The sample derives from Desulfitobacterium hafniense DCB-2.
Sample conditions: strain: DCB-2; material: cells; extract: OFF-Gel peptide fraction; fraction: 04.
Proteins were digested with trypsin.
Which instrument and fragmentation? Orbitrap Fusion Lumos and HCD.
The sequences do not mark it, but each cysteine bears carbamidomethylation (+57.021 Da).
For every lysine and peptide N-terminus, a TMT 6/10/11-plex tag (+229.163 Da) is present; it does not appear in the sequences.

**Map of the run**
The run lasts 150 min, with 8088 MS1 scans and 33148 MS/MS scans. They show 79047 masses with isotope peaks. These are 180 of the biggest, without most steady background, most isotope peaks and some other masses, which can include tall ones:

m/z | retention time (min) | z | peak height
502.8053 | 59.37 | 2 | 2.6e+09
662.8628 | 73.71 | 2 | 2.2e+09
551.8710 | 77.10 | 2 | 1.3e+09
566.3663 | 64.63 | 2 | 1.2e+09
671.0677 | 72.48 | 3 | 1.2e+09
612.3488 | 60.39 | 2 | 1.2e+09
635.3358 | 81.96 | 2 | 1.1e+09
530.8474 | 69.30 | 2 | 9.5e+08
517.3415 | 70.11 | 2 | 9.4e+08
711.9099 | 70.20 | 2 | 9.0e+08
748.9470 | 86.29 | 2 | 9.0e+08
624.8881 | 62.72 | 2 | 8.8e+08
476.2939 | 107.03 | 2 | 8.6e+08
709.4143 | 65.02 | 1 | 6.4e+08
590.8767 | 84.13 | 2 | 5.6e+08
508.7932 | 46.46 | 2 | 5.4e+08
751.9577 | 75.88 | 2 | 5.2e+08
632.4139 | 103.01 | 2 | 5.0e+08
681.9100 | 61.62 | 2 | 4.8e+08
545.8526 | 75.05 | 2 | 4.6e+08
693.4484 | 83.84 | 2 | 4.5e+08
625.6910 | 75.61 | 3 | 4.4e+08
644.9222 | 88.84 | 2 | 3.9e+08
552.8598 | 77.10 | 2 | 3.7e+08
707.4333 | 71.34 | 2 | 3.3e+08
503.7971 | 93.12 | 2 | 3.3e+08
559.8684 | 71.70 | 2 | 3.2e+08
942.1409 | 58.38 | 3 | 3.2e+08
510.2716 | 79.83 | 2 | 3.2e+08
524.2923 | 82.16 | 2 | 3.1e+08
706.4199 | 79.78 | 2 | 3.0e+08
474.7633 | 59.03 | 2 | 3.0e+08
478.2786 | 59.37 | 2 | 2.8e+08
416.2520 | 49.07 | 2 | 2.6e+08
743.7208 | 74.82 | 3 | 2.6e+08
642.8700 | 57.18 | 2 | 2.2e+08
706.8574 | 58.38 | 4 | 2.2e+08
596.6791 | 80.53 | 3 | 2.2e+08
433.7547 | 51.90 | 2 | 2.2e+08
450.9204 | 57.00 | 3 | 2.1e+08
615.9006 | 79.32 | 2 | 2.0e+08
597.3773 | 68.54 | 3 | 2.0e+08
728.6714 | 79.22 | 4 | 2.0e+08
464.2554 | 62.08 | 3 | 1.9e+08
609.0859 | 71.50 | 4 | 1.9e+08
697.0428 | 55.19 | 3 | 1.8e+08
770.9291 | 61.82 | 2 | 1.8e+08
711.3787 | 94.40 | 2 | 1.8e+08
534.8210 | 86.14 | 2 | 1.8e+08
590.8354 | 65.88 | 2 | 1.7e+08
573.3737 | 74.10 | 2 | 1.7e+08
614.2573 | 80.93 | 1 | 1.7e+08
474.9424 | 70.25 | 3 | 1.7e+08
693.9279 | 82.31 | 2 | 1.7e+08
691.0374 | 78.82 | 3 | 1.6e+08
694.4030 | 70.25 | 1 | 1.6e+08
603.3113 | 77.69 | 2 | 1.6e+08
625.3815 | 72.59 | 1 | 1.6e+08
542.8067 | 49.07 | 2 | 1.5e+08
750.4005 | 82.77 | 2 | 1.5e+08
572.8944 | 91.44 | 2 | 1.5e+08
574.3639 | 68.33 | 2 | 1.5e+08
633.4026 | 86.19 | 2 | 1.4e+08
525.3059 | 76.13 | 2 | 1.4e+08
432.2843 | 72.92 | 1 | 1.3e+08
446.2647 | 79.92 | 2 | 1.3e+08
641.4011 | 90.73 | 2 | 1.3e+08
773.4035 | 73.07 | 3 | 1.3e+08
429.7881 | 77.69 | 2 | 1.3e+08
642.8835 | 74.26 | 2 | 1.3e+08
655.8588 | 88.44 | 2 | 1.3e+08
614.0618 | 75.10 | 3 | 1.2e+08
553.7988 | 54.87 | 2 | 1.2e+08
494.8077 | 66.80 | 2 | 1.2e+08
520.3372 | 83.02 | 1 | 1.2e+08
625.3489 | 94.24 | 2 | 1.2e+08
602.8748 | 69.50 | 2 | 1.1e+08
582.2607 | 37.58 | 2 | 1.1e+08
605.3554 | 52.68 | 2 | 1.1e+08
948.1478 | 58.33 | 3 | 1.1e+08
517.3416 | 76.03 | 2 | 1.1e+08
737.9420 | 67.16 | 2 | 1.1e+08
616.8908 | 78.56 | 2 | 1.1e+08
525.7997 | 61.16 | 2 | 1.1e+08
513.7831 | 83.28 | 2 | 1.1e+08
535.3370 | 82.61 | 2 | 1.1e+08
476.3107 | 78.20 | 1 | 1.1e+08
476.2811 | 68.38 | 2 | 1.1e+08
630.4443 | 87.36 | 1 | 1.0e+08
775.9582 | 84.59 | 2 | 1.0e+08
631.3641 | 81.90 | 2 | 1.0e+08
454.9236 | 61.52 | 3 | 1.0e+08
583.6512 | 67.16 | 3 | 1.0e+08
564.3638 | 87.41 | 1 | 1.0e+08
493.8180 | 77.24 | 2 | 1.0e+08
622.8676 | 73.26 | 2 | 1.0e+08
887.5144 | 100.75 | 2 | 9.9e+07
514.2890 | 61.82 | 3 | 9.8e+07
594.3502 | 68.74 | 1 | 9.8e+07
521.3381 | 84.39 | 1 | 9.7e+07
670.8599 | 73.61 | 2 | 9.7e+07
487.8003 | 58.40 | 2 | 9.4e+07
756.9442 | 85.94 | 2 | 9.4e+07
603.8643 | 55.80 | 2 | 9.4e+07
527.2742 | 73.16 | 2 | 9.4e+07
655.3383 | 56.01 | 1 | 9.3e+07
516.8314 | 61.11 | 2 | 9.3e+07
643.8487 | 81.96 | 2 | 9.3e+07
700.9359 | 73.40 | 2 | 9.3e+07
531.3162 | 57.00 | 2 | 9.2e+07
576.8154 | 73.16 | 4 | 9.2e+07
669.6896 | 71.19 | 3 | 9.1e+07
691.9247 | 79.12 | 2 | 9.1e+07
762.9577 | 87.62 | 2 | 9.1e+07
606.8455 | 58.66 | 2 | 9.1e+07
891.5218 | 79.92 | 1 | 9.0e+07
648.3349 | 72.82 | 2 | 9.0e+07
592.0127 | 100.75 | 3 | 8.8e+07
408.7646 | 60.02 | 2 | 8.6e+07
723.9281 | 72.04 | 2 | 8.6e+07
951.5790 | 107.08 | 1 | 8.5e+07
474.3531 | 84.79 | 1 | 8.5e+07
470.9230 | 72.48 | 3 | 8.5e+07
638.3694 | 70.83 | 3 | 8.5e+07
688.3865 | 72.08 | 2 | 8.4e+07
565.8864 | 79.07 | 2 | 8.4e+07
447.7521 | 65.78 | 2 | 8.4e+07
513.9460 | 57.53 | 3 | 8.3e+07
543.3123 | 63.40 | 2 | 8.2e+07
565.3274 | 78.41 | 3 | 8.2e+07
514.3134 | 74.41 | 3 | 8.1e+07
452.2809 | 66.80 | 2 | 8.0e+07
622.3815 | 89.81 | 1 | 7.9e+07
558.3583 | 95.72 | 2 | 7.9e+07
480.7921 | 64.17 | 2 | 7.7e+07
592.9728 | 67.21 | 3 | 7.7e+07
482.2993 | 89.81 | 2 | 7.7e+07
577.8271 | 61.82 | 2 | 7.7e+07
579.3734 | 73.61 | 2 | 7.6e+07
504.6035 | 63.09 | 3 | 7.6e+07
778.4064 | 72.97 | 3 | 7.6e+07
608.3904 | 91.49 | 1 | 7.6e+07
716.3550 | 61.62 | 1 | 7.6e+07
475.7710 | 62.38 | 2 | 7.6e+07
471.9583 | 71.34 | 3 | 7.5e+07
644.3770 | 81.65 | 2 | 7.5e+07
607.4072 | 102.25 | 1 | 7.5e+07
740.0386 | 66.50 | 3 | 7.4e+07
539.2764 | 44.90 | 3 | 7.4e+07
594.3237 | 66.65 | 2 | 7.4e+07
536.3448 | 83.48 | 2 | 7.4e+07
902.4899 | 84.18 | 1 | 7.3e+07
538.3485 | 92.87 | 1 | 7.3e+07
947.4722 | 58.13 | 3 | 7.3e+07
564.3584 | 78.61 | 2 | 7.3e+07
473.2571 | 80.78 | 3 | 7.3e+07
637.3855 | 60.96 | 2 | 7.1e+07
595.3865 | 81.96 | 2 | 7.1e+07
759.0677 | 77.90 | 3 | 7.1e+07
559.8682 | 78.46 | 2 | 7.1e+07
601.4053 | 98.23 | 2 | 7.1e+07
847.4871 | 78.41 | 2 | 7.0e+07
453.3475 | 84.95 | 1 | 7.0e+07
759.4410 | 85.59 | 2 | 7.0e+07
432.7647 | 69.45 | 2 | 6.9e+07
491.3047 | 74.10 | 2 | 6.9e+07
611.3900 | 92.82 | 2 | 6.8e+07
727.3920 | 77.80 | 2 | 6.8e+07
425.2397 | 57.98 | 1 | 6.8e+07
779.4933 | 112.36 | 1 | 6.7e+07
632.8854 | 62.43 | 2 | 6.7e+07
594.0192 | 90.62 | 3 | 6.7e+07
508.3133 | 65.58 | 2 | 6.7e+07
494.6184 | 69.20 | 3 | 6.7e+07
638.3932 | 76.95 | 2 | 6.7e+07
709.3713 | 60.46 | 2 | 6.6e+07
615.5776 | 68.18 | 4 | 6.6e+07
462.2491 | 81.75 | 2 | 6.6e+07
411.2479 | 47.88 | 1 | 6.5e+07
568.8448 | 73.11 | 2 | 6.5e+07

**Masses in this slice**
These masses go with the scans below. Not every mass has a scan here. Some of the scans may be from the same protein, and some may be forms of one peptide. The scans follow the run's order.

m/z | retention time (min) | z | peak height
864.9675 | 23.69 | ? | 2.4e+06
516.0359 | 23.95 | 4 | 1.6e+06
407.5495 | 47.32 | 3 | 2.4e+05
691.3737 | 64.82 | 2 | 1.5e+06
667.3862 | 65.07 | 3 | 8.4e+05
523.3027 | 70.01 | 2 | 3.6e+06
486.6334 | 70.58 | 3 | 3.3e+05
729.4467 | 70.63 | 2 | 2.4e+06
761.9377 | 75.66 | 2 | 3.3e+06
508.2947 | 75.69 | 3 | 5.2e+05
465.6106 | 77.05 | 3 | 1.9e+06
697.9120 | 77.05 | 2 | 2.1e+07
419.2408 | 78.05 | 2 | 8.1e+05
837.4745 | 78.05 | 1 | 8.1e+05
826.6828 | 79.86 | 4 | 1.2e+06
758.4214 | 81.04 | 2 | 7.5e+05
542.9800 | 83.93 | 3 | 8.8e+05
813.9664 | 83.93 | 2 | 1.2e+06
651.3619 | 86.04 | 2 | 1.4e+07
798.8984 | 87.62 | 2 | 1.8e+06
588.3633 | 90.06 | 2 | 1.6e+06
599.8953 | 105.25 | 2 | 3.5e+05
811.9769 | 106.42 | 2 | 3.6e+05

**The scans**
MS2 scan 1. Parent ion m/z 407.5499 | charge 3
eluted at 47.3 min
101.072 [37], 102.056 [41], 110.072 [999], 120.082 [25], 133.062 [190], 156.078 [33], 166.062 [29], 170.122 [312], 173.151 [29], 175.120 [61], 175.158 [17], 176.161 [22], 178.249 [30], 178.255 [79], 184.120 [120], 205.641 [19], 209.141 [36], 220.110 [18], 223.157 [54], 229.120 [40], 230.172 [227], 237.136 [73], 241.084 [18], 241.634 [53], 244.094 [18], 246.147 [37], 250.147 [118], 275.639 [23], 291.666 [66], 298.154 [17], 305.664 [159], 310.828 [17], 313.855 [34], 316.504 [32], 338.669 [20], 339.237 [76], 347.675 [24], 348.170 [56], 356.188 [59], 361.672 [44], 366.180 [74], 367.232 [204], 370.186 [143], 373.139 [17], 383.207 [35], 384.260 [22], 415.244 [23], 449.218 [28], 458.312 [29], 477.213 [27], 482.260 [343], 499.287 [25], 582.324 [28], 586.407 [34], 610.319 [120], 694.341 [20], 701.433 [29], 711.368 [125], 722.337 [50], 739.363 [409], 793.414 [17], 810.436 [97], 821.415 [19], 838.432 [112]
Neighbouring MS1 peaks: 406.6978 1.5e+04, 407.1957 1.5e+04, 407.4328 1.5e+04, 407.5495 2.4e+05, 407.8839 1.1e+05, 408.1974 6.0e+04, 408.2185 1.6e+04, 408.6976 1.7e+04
Fragment matches:
* 133.062 = y1
* 246.147 = y2
* 383.207 = y3
* 367.232 = b1
* 184.120 = b1²⁺
* 482.260 = b2
* 241.634 = b2²⁺
* 610.319 = b3
* 305.664 = b3²⁺
* 739.363 = b4
* 370.186 = b4²⁺
* 838.432 = b5
* 229.120 = y2-NH3
* 366.180 = y3-NH3
* 722.337 = b4-NH3
* 361.672 = b4-NH3²⁺
* 339.237 = a1
* 582.324 = a3
* 711.368 = a4
* 810.436 = a5
* 209.141 = int(VH-CO)
* 237.136 = int(VH)
* 244.094 = int(DQ)
* 373.139 = int(DQE)
* 101.072 = immonium Q
* 102.056 = immonium E
* 110.072 = immonium H
* 230.172 = whole tag
Best match: HDQEVHLN (near certain, 99%)
From: histidine kinase (Dhaf_2939, B8FYN9)

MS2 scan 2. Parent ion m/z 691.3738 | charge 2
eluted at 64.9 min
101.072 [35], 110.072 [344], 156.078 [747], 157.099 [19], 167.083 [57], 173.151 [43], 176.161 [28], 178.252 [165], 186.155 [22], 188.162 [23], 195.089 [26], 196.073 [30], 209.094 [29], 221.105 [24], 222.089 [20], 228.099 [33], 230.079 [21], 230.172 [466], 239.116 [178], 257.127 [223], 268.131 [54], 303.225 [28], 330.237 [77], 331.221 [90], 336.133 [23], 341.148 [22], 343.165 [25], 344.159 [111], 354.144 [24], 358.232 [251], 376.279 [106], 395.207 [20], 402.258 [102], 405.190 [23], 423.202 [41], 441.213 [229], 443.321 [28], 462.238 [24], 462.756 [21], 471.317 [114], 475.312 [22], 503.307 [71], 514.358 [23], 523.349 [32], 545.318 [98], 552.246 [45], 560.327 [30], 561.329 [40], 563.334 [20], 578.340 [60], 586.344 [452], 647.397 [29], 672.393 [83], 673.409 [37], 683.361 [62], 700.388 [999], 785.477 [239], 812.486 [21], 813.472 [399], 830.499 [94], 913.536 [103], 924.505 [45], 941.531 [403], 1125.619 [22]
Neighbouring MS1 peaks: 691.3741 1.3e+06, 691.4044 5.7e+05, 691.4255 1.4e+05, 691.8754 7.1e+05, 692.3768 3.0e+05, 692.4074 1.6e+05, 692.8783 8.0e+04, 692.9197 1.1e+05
Fragment matches:
* 156.078 = y1
* 257.127 = y2
* 344.159 = y3
* 441.213 = y4
* 358.232 = b1
* 471.317 = b2
* 586.344 = b3
* 700.388 = b4
* 813.472 = b5
* 941.531 = b6
* 1125.619 = b8
* 239.116 = y2-H2O
* 423.202 = y4-H2O
* 552.246 = y5-NH3
* 683.361 = b4-NH3
* 924.505 = b6-NH3
* 330.237 = a1
* 443.321 = a2
* 672.393 = a4
* 785.477 = a5
* 913.536 = a6
* 230.079 = int(DN)
* 343.165 = int(LDN)
* 101.072 = immonium Q
* 110.072 = immonium H
* 230.172 = whole tag
Best match: QLDNIQPSTH (near certain, 99%)
From: Anti-sigma F factor (spoIIAB, B8FPM7)

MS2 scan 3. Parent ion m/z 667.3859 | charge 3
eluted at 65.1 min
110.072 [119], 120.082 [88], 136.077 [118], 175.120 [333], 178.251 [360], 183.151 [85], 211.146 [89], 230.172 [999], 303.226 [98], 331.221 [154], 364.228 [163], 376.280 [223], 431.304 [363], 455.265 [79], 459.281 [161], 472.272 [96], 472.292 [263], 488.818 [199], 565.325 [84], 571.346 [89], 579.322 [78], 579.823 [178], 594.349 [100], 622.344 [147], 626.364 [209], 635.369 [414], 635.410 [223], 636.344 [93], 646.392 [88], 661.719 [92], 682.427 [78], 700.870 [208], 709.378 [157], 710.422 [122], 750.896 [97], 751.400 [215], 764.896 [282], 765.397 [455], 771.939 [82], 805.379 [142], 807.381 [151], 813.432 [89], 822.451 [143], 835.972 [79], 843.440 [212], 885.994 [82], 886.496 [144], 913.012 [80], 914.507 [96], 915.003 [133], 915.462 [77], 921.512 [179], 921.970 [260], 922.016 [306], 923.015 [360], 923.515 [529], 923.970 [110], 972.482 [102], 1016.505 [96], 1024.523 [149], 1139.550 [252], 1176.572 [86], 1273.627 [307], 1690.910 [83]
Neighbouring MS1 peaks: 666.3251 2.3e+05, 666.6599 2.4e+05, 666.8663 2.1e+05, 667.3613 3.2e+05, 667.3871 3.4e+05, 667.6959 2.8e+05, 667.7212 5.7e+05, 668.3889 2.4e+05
Fragment matches:
* 376.280 = y1
* 431.304 = y3²⁺
* 488.818 = y4²⁺
* 646.392 = y7²⁺
* 331.221 = b1
* 459.281 = b2
* 622.344 = b3
* 709.378 = b4
* 1024.523 = b7
* 1139.550 = b8
* 303.226 = a1
* 594.349 = a3
* 136.077 = immonium Y
* 230.172 = whole tag
Best match: TQYSLSDDQKK (near certain, 99%)
From: Formate--tetrahydrofolate ligase 2 (fhs2, Q24ZZ8)

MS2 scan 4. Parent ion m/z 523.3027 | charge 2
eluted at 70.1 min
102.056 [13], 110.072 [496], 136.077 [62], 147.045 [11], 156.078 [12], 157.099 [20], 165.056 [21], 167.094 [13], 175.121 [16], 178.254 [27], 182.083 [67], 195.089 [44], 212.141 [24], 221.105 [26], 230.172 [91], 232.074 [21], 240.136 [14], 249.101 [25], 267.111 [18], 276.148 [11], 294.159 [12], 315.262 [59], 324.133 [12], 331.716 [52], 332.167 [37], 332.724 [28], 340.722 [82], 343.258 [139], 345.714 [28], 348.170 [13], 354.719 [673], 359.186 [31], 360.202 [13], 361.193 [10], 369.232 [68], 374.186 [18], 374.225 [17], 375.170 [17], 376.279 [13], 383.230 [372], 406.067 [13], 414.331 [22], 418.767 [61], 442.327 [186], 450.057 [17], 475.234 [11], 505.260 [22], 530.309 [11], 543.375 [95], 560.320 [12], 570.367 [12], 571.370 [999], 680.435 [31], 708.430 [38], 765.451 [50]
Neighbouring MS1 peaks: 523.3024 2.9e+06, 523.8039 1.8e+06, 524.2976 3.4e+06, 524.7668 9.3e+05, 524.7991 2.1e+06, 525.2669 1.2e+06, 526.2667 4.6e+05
Fragment matches:
* 182.083 = y1
* 475.234 = y4
* 343.258 = b1
* 442.327 = b2
* 571.370 = b3
* 708.430 = b4
* 354.719 = b4²⁺
* 765.451 = b5
* 383.230 = b5²⁺
* 345.714 = b4-H2O²⁺
* 374.225 = b5-H2O²⁺
* 315.262 = a1
* 414.331 = a2
* 543.375 = a3
* 680.435 = a4
* 157.099 = int(GV)
* 167.094 = int(HG-CO)
* 195.089 = int(HG)
* 249.101 = int(EH-H2O)
* 267.111 = int(EH)
* 294.159 = int(HGV)
* 324.133 = int(EHG)
* 102.056 = immonium E
* 110.072 = immonium H
* 136.077 = immonium Y
* 230.172 = whole tag
Best match: IVEHGVY (very likely, 95%)
From: CRISPR-associated protein TM1801 (Dhaf_2185, B8FSK8)

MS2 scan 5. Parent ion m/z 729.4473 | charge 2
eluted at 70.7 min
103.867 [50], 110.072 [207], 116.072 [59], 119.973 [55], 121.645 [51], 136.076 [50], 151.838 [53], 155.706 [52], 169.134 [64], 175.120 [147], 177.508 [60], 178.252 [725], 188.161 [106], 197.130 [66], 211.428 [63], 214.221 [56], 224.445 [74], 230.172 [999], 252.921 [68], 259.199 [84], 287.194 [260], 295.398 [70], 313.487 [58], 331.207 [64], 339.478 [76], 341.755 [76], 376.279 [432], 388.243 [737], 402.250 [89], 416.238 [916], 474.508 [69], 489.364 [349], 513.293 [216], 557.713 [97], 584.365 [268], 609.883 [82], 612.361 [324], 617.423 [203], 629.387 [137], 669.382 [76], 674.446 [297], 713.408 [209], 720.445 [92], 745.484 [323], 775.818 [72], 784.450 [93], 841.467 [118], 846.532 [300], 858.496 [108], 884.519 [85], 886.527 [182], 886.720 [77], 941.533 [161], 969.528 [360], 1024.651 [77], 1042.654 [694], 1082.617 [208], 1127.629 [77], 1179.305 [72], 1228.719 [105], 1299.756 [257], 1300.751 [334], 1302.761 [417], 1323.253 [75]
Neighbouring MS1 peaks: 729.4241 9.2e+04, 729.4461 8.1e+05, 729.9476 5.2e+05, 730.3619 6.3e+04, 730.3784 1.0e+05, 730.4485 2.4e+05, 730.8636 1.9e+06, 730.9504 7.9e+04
Fragment matches:
* 376.279 = y1
* 489.364 = y2
* 617.423 = y3
* 674.446 = y4
* 745.484 = y5
* 846.532 = y6
* 1042.654 = y8
* 287.194 = b1
* 416.238 = b2
* 513.293 = b3
* 612.361 = b4
* 713.408 = b5
* 784.450 = b6
* 841.467 = b7
* 969.528 = b8
* 1082.617 = b9
* 1024.651 = y8-H2O
* 259.199 = a1
* 388.243 = a2
* 584.365 = a4
* 941.533 = a8
* 720.445 = prec-H2O²⁺
* 169.134 = int(PV-CO)
* 197.130 = int(PV)
* 230.172 = whole tag
Best match: GEPVTAGQLK (near certain, 99%)
From: Formate--tetrahydrofolate ligase 2 (fhs2, Q24ZZ8)

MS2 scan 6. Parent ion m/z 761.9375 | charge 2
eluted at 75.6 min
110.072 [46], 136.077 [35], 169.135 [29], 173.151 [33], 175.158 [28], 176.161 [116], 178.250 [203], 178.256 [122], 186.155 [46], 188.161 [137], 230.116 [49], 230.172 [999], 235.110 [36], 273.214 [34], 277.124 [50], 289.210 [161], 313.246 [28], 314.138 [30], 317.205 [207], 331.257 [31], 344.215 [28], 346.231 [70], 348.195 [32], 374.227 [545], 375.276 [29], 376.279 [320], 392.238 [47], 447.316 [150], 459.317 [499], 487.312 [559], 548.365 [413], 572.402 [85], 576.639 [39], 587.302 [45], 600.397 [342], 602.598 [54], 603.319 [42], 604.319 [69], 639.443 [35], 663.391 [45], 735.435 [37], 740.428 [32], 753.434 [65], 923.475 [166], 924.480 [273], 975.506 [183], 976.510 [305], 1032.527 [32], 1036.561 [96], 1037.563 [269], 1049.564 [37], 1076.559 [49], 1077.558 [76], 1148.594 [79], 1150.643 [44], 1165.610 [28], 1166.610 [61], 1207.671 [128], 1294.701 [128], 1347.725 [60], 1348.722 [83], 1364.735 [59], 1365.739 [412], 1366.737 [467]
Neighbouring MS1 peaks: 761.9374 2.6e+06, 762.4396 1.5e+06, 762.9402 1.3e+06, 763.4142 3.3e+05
Fragment matches:
* 376.279 = y1
* 447.316 = y2
* 548.365 = y3
* 663.391 = y4
* 923.475 = y6
* 1036.561 = y7
* 317.205 = b1
* 374.227 = b2
* 487.312 = b3
* 600.397 = b4
* 975.506 = b7
* 1076.559 = b8
* 289.210 = a1
* 346.231 = a2
* 459.317 = a3
* 572.402 = a4
* 277.124 = int(IM(diox))
* 314.138 = int(PDT)
* 230.172 = whole tag
Best match: SGIIM(diox)PDTAK (very likely, 85%) / other (long shot, 15%)
From: Co-chaperonin GroES (groES, B8FNT6)

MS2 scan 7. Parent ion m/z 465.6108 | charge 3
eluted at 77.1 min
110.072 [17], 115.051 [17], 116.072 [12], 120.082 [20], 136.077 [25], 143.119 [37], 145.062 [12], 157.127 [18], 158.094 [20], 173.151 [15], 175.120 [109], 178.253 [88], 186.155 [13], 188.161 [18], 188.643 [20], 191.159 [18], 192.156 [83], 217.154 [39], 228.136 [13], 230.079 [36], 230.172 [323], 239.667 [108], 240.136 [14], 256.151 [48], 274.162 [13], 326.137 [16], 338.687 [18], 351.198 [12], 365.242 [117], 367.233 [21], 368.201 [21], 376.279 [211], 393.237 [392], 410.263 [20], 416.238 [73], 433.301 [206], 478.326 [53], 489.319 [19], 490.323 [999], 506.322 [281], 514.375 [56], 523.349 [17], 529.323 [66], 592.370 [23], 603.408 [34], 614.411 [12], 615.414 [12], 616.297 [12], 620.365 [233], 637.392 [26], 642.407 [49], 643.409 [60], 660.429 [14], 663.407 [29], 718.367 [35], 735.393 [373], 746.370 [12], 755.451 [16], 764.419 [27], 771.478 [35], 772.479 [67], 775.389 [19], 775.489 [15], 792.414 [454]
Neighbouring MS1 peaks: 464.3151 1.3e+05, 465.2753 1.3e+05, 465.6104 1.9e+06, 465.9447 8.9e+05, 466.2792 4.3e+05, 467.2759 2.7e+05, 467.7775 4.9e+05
Fragment matches:
* 376.279 = y1
* 188.643 = y1²⁺
* 433.301 = y2
* 217.154 = y2²⁺
* 490.323 = y3
* 603.408 = y4
* 660.429 = y5
* 393.237 = b1
* 506.322 = b2
* 620.365 = b3
* 735.393 = b4
* 792.414 = b5
* 643.409 = y5-NH3
* 718.367 = b4-NH3
* 775.389 = b5-NH3
* 365.242 = a1
* 478.326 = a2
* 592.370 = a3
* 764.419 = a5
* 115.051 = int(GG)
* 228.136 = int(IN)
* 230.079 = int(ND)
* 136.077 = immonium Y
* 230.172 = whole tag
Best match: YINDGLGGK (near certain, 99%)
From: Formate--tetrahydrofolate ligase 2 (fhs2, Q24ZZ8)

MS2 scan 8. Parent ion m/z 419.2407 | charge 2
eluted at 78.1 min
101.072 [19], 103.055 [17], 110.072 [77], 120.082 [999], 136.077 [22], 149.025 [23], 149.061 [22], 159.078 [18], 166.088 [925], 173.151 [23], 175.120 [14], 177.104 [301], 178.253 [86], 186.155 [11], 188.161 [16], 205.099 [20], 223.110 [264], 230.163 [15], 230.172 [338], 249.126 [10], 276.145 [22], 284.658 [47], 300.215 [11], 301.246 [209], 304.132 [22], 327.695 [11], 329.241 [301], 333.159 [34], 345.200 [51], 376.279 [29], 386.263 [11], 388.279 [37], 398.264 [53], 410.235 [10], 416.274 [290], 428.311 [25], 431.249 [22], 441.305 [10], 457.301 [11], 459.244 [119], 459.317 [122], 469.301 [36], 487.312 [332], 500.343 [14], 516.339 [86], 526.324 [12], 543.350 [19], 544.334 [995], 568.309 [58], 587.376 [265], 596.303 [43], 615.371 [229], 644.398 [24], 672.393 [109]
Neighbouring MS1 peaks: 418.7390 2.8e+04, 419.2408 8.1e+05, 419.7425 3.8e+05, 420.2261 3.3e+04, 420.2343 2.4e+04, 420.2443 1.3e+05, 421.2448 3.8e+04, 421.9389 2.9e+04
Fragment matches:
* 166.088 = y1
* 223.110 = y2
* 329.241 = b1
* 416.274 = b2
* 487.312 = b3
* 544.334 = b4
* 615.371 = b5
* 672.393 = b6
* 205.099 = y2-H2O
* 333.159 = y4-H2O
* 398.264 = b2-H2O
* 469.301 = b3-H2O
* 526.324 = b4-H2O
* 301.246 = a1
* 388.279 = a2
* 459.317 = a3
* 516.339 = a4
* 587.376 = a5
* 644.398 = a6
* 410.235 = prec-H2O²⁺
* 159.078 = int(SA)
* 120.082 = immonium F
* 230.172 = whole tag
Best match: VSAGAGF (near certain, 98%)
From: Formate--tetrahydrofolate ligase 2 (fhs2, Q24ZZ8)

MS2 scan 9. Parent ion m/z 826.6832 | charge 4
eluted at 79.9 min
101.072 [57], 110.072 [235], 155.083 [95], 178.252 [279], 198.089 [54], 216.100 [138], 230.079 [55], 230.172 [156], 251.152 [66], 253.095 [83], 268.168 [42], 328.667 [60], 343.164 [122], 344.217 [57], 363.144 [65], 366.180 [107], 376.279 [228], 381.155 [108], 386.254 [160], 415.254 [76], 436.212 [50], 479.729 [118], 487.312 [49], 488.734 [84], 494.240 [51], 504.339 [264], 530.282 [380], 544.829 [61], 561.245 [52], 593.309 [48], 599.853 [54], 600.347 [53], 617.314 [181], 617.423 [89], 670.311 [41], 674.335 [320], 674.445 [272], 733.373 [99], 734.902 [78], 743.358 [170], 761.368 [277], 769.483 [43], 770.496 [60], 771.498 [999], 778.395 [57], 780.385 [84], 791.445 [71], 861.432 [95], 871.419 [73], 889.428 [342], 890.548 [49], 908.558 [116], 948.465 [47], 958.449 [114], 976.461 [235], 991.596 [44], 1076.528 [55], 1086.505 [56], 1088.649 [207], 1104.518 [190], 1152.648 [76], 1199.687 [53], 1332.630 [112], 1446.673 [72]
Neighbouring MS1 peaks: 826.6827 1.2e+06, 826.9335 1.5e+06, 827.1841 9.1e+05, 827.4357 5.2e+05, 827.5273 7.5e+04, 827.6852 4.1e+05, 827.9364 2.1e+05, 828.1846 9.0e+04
Fragment matches:
* 376.279 = y1
* 504.339 = y2
* 617.423 = y3
* 674.445 = y4
* 771.498 = y5
* 386.254 = y5²⁺
* 908.558 = y6
* 1152.648 = y8
* 344.217 = b1
* 415.254 = b2
* 530.282 = b3
* 617.314 = b4
* 674.335 = b5
* 761.368 = b6
* 889.428 = b7
* 976.461 = b8
* 1104.518 = b9
* 1332.630 = b11
* 1446.673 = b12
* 1076.528 = b18²⁺
* 487.312 = y2-NH3
* 991.596 = y7-CH4SO
* 1088.649 = y8-CH4SO
* 743.358 = b6-H2O
* 871.419 = b7-H2O
* 958.449 = b8-H2O
* 1086.505 = b9-H2O
* 733.373 = a6
* 861.432 = a7
* 948.465 = a8
* 155.083 = int(PG)
* 198.089 = int(SQ-H2O)
* 216.100 = int(SQ)
* 230.079 = int(DN)
* 251.152 = int(LH)
* 253.095 = int(HD)
* 268.168 = int(PGI)
* 343.164 = int(LDN)
* 366.180 = int(LHD)
* 381.155 = int(HDQ)
* 494.240 = int(LHDQ)
* 101.072 = immonium Q
* 110.072 = immonium H
* 230.172 = whole tag
Best match: NADSGSQSQLDNLVLHDQPM(ox)HPGIQK (near certain, 99%)
From: ABC-type phosphate transport system periplasmic component-like protein (Dhaf_0121, B8FZA7)

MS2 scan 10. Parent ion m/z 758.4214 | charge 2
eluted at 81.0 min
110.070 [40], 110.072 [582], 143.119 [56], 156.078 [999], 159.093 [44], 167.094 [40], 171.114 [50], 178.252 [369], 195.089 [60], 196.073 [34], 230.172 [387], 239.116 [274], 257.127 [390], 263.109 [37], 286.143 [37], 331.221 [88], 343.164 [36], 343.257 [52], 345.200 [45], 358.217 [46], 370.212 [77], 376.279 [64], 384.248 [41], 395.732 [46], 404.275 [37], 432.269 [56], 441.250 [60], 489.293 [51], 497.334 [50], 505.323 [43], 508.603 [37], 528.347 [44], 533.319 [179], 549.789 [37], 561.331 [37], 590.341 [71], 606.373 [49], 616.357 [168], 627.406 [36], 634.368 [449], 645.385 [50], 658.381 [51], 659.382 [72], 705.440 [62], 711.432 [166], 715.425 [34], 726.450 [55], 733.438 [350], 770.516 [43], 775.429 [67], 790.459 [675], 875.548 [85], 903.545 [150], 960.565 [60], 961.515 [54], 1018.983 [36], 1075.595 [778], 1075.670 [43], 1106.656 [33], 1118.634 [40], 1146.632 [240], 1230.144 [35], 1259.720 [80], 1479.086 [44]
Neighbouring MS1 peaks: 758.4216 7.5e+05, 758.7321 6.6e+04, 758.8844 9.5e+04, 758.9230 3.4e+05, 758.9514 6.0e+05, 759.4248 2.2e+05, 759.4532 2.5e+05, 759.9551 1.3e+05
Fragment matches:
* 156.078 = y1
* 257.127 = y2
* 370.212 = y3
* 441.250 = y4
* 331.221 = b1
* 432.269 = b2
* 533.319 = b3
* 634.368 = b4
* 733.438 = b5
* 790.459 = b6
* 903.545 = b7
* 960.565 = b8
* 1075.595 = b9
* 1146.632 = b10
* 1259.720 = b11
* 239.116 = y2-H2O
* 616.357 = b4-H2O
* 715.425 = b5-H2O
* 404.275 = a2
* 505.323 = a3
* 606.373 = a4
* 705.440 = a5
* 875.548 = a7
* 1118.634 = a10
* 143.119 = int(GL-CO)
* 171.114 = int(GL)
* 286.143 = int(LGD)
* 343.164 = int(GLGD)
* 110.072 = immonium H
* 230.172 = whole tag
Best match: TTTTVGLGDALTH (near certain, 99%)
From: Formate--tetrahydrofolate ligase 2 (fhs2, Q24ZZ8)

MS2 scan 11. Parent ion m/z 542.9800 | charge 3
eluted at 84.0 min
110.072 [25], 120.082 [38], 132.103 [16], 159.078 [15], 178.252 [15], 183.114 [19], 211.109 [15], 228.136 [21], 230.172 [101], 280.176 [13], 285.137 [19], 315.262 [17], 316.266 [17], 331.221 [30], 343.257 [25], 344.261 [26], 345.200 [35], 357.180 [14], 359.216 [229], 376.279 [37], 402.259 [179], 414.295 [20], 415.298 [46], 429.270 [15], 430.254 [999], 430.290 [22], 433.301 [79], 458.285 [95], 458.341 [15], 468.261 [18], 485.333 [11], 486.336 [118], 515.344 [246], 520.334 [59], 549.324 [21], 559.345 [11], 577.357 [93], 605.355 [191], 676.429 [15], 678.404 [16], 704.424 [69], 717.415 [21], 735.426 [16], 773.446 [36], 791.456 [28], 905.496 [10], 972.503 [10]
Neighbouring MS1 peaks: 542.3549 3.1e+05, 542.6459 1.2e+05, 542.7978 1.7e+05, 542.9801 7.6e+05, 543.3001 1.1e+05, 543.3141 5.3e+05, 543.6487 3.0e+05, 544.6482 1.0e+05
Fragment matches:
* 376.279 = y1
* 433.301 = y2
* 520.334 = y3
* 577.357 = y4
* 678.404 = y5
* 735.426 = y6
* 345.200 = b1
* 458.285 = b2
* 605.355 = b3
* 704.424 = b4
* 791.456 = b5
* 559.345 = y4-H2O
* 280.176 = y4-H2O²⁺
* 717.415 = y6-H2O
* 905.496 = y8-H2O
* 773.446 = b5-H2O
* 430.290 = a2
* 676.429 = a4
* 120.082 = immonium F
* 230.172 = whole tag
Best match: DLFVSTGTGSGK (near certain, 99%)
From: DEAD/DEAH box helicase domain protein (Dhaf_0631, B8FV51)

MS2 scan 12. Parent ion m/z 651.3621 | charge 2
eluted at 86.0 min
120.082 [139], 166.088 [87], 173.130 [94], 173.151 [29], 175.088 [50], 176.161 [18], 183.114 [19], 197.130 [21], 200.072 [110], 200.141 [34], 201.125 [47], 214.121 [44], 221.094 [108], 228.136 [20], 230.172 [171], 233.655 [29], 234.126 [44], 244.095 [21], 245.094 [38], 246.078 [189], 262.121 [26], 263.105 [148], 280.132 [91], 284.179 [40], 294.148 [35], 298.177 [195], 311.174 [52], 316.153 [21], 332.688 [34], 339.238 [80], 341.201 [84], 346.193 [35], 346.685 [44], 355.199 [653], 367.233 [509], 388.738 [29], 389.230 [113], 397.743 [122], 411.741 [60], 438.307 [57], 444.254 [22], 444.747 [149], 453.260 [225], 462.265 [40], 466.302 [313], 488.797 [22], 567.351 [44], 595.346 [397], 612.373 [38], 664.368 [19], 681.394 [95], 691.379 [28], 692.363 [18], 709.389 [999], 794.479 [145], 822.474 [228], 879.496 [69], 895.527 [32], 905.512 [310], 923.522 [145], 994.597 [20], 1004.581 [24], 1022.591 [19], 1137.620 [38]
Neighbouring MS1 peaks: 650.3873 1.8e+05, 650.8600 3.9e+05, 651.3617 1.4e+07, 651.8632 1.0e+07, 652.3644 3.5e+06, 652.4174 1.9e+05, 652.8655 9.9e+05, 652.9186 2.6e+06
Fragment matches:
* 166.088 = y1
* 280.132 = y2
* 367.233 = b1
* 466.302 = b2
* 595.346 = b3
* 709.389 = b4
* 355.199 = b4²⁺
* 822.474 = b5
* 411.741 = b5²⁺
* 923.522 = b6
* 462.265 = b6²⁺
* 1022.591 = b7
* 262.121 = y2-H2O
* 263.105 = y2-NH3
* 691.379 = b4-H2O
* 692.363 = b4-NH3
* 346.193 = b4-H2O²⁺
* 346.685 = b4-NH3²⁺
* 905.512 = b6-H2O
* 453.260 = b6-H2O²⁺
* 1004.581 = b7-H2O
* 339.238 = a1
* 438.307 = a2
* 567.351 = a3
* 681.394 = a4
* 794.479 = a5
* 895.527 = a6
* 994.597 = a7
* 173.130 = int(TV-CO)
* 183.114 = int(TV-H2O)
* 200.141 = int(NI-CO)
* 201.125 = int(TV)
* 214.121 = int(VN)
* 228.136 = int(NI)
* 244.095 = int(EN)
* 120.082 = immonium F
* 230.172 = whole tag
Best match: HVENITVNF (near certain, 99%)
From: Formate--tetrahydrofolate ligase 2 (fhs2, Q24ZZ8)

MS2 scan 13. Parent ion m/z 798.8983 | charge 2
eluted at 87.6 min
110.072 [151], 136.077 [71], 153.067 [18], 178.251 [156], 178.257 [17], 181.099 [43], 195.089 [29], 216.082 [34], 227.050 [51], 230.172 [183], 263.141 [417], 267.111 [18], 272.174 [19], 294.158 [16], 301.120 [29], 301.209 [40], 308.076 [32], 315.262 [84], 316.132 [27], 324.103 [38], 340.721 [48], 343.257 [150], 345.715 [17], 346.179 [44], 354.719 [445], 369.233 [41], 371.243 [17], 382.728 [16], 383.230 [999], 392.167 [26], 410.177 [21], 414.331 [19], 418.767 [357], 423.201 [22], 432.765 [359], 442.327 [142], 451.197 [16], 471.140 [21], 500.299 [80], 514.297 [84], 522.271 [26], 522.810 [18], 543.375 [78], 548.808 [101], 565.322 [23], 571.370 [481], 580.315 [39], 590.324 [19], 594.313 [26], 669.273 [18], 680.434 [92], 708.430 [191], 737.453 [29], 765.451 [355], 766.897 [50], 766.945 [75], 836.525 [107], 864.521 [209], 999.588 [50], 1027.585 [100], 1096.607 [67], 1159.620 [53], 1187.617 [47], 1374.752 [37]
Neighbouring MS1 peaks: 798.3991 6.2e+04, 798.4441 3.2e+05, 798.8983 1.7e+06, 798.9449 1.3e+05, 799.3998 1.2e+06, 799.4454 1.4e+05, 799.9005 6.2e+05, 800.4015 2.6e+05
Relative to scan 4, the neutral mass is about 551.19 Da heavier. The peaks in common include that scan's b1, b2, b3, b4, b5 and b5²⁺.
Fragment matches:
* 263.141 = y2
* 410.177 = y3
* 343.257 = b1
* 442.327 = b2
* 571.370 = b3
* 708.430 = b4
* 765.451 = b5
* 383.230 = b5²⁺
* 864.521 = b6
* 432.765 = b6²⁺
* 1027.585 = b7
* 514.297 = b7²⁺
* 1187.617 = b8
* 594.313 = b8²⁺
* 346.179 = y3-CH4SO
* 392.167 = y3-H2O
* 669.273 = y5-CH4SO
* 315.262 = a1
* 414.331 = a2
* 543.375 = a3
* 680.434 = a4
* 737.453 = a5
* 836.525 = a6
* 999.588 = a7
* 1159.620 = a8
* 766.897 = prec-CH4SO²⁺
* 195.089 = int(HG)
* 267.111 = int(EH)
* 294.158 = int(HGV)
* 308.076 = int(CM(ox))
* 324.103 = int(YC)
* 423.201 = int(VEHG)
* 471.140 = int(YCM(ox))
* 110.072 = immonium H
* 136.077 = immonium Y
* 230.172 = whole tag
Best match: IVEHGVYCM(ox)PF (near certain, 99%)
From: CRISPR-associated protein TM1801 (Dhaf_2185, B8FSK8)

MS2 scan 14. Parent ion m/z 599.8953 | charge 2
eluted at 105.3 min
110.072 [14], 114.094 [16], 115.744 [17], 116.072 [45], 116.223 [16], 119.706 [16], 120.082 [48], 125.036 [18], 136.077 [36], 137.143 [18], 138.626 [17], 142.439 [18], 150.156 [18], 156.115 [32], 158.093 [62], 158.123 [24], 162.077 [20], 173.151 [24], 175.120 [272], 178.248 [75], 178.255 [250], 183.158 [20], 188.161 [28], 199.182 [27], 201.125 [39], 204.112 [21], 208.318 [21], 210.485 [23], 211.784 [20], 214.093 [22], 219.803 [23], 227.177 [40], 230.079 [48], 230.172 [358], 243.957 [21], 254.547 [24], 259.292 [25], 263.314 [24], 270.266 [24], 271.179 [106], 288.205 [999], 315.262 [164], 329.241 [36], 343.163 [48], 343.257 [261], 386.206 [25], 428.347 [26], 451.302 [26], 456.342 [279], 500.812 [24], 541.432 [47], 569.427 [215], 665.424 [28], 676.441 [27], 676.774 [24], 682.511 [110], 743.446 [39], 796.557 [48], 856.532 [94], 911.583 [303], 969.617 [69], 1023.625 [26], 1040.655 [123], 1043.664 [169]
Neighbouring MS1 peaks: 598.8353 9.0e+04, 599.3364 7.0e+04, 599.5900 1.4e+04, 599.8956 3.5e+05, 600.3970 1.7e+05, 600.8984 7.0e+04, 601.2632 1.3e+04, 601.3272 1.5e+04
Fragment matches:
* 175.120 = y1
* 288.205 = y2
* 743.446 = y6
* 856.532 = y7
* 343.257 = b1
* 456.342 = b2
* 569.427 = b3
* 682.511 = b4
* 796.557 = b5
* 911.583 = b6
* 158.093 = y1-NH3
* 271.179 = y2-NH3
* 386.206 = y3-NH3
* 315.262 = a1
* 428.347 = a2
* 541.432 = a3
* 199.182 = int(LL-CO)
* 227.177 = int(LL)
* 230.079 = int(ND)
* 343.163 = int(IND)
* 230.172 = whole tag
Best match: ILLINDLR (near certain, 99%)
From: DUF1836 domain-containing protein (Dhaf_2901, B8FYK1)

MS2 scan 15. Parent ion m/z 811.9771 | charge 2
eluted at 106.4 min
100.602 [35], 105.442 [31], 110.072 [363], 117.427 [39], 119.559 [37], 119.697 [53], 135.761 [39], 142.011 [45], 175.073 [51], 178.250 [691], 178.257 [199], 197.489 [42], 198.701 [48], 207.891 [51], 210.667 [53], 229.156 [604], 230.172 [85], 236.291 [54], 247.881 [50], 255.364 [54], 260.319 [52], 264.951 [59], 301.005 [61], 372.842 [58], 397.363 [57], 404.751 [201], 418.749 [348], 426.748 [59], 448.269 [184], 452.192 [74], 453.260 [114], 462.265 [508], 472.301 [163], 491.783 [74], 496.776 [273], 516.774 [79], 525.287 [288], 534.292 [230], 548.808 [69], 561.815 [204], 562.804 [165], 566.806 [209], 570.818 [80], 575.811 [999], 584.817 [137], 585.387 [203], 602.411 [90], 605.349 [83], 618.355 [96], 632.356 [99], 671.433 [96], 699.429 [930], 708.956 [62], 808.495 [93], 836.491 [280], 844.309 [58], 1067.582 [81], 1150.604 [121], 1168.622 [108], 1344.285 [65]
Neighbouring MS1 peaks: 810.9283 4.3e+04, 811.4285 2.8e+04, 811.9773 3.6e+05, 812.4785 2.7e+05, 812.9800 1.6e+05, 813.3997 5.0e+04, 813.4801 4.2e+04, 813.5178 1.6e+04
Fragment matches:
* 229.156 = y2
* 472.301 = b2
* 585.387 = b3
* 699.429 = b4
* 836.491 = b5
* 462.265 = b6²⁺
* 1067.582 = b8
* 534.292 = b8²⁺
* 1168.622 = b9
* 584.817 = b9²⁺
* 453.260 = b6-H2O²⁺
* 496.776 = b7-H2O²⁺
* 525.287 = b8-H2O²⁺
* 575.811 = b9-H2O²⁺
* 632.356 = b10-H2O²⁺
* 671.433 = a4
* 808.495 = a5
* 175.073 = int(SS)
* 110.072 = immonium H
* 230.172 = whole tag
Best match: IELNHSSGTILPL (near certain, 99%)
From: PhoH family protein (Dhaf_3602, B8FQT2)

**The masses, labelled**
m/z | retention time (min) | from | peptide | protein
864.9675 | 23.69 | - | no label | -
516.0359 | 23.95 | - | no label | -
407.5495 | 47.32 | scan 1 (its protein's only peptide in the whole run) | HDQEVHLN | histidine kinase (B8FYN9) (rests on one peptide)
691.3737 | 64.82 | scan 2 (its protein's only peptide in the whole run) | QLDNIQPSTH | spoIIAB (rests on one peptide)
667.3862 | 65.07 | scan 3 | TQYSLSDDQKK | fhs2
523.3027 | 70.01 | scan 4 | IVEHGVY | CRISPR-associated protein TM1801 (B8FSK8)
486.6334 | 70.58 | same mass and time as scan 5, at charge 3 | GEPVTAGQLK | fhs2
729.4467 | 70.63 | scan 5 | GEPVTAGQLK | fhs2
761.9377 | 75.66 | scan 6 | SGIIM(diox)PDTAK | groES
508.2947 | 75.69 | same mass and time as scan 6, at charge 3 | SGIIM(diox)PDTAK | groES
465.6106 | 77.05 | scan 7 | YINDGLGGK | fhs2
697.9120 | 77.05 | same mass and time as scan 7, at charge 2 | YINDGLGGK | fhs2
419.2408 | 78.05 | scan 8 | VSAGAGF | fhs2
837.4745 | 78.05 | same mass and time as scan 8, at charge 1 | VSAGAGF | fhs2
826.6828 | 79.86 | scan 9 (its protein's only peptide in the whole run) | NADSGSQSQLDNLVLHDQPM(ox)HPGIQK | ABC-type phosphate transport system periplasmic component-like protein (B8FZA7) (rests on one peptide)
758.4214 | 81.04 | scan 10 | TTTTVGLGDALTH | fhs2
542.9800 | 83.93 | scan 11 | DLFVSTGTGSGK | DEAD/DEAH box helicase domain protein (B8FV51)
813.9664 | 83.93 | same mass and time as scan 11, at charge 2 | DLFVSTGTGSGK | DEAD/DEAH box helicase domain protein (B8FV51)
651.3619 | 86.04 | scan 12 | HVENITVNF | fhs2
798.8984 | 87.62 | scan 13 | IVEHGVYCM(ox)PF | CRISPR-associated protein TM1801 (B8FSK8)
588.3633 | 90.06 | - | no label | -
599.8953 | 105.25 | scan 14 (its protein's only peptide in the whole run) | ILLINDLR | DUF1836 domain-containing protein (B8FYK1) (rests on one peptide)
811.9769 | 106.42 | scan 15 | IELNHSSGTILPL | PhoH family protein (B8FQT2)

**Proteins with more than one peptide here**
- Scans 3, 5, 7, 8, 10 and 12: 6 peptides of Formate--tetrahydrofolate ligase 2 (fhs2, Q24ZZ8). These scans cover residues 74-86, 178-186, 232-241, 365-373, 491-501 and 517-523 of its 558 residues.
- Scans 4 and 13: 2 peptides of CRISPR-associated protein TM1801 (Dhaf_2185, B8FSK8). These scans cover residues 178-188 of its 294 residues.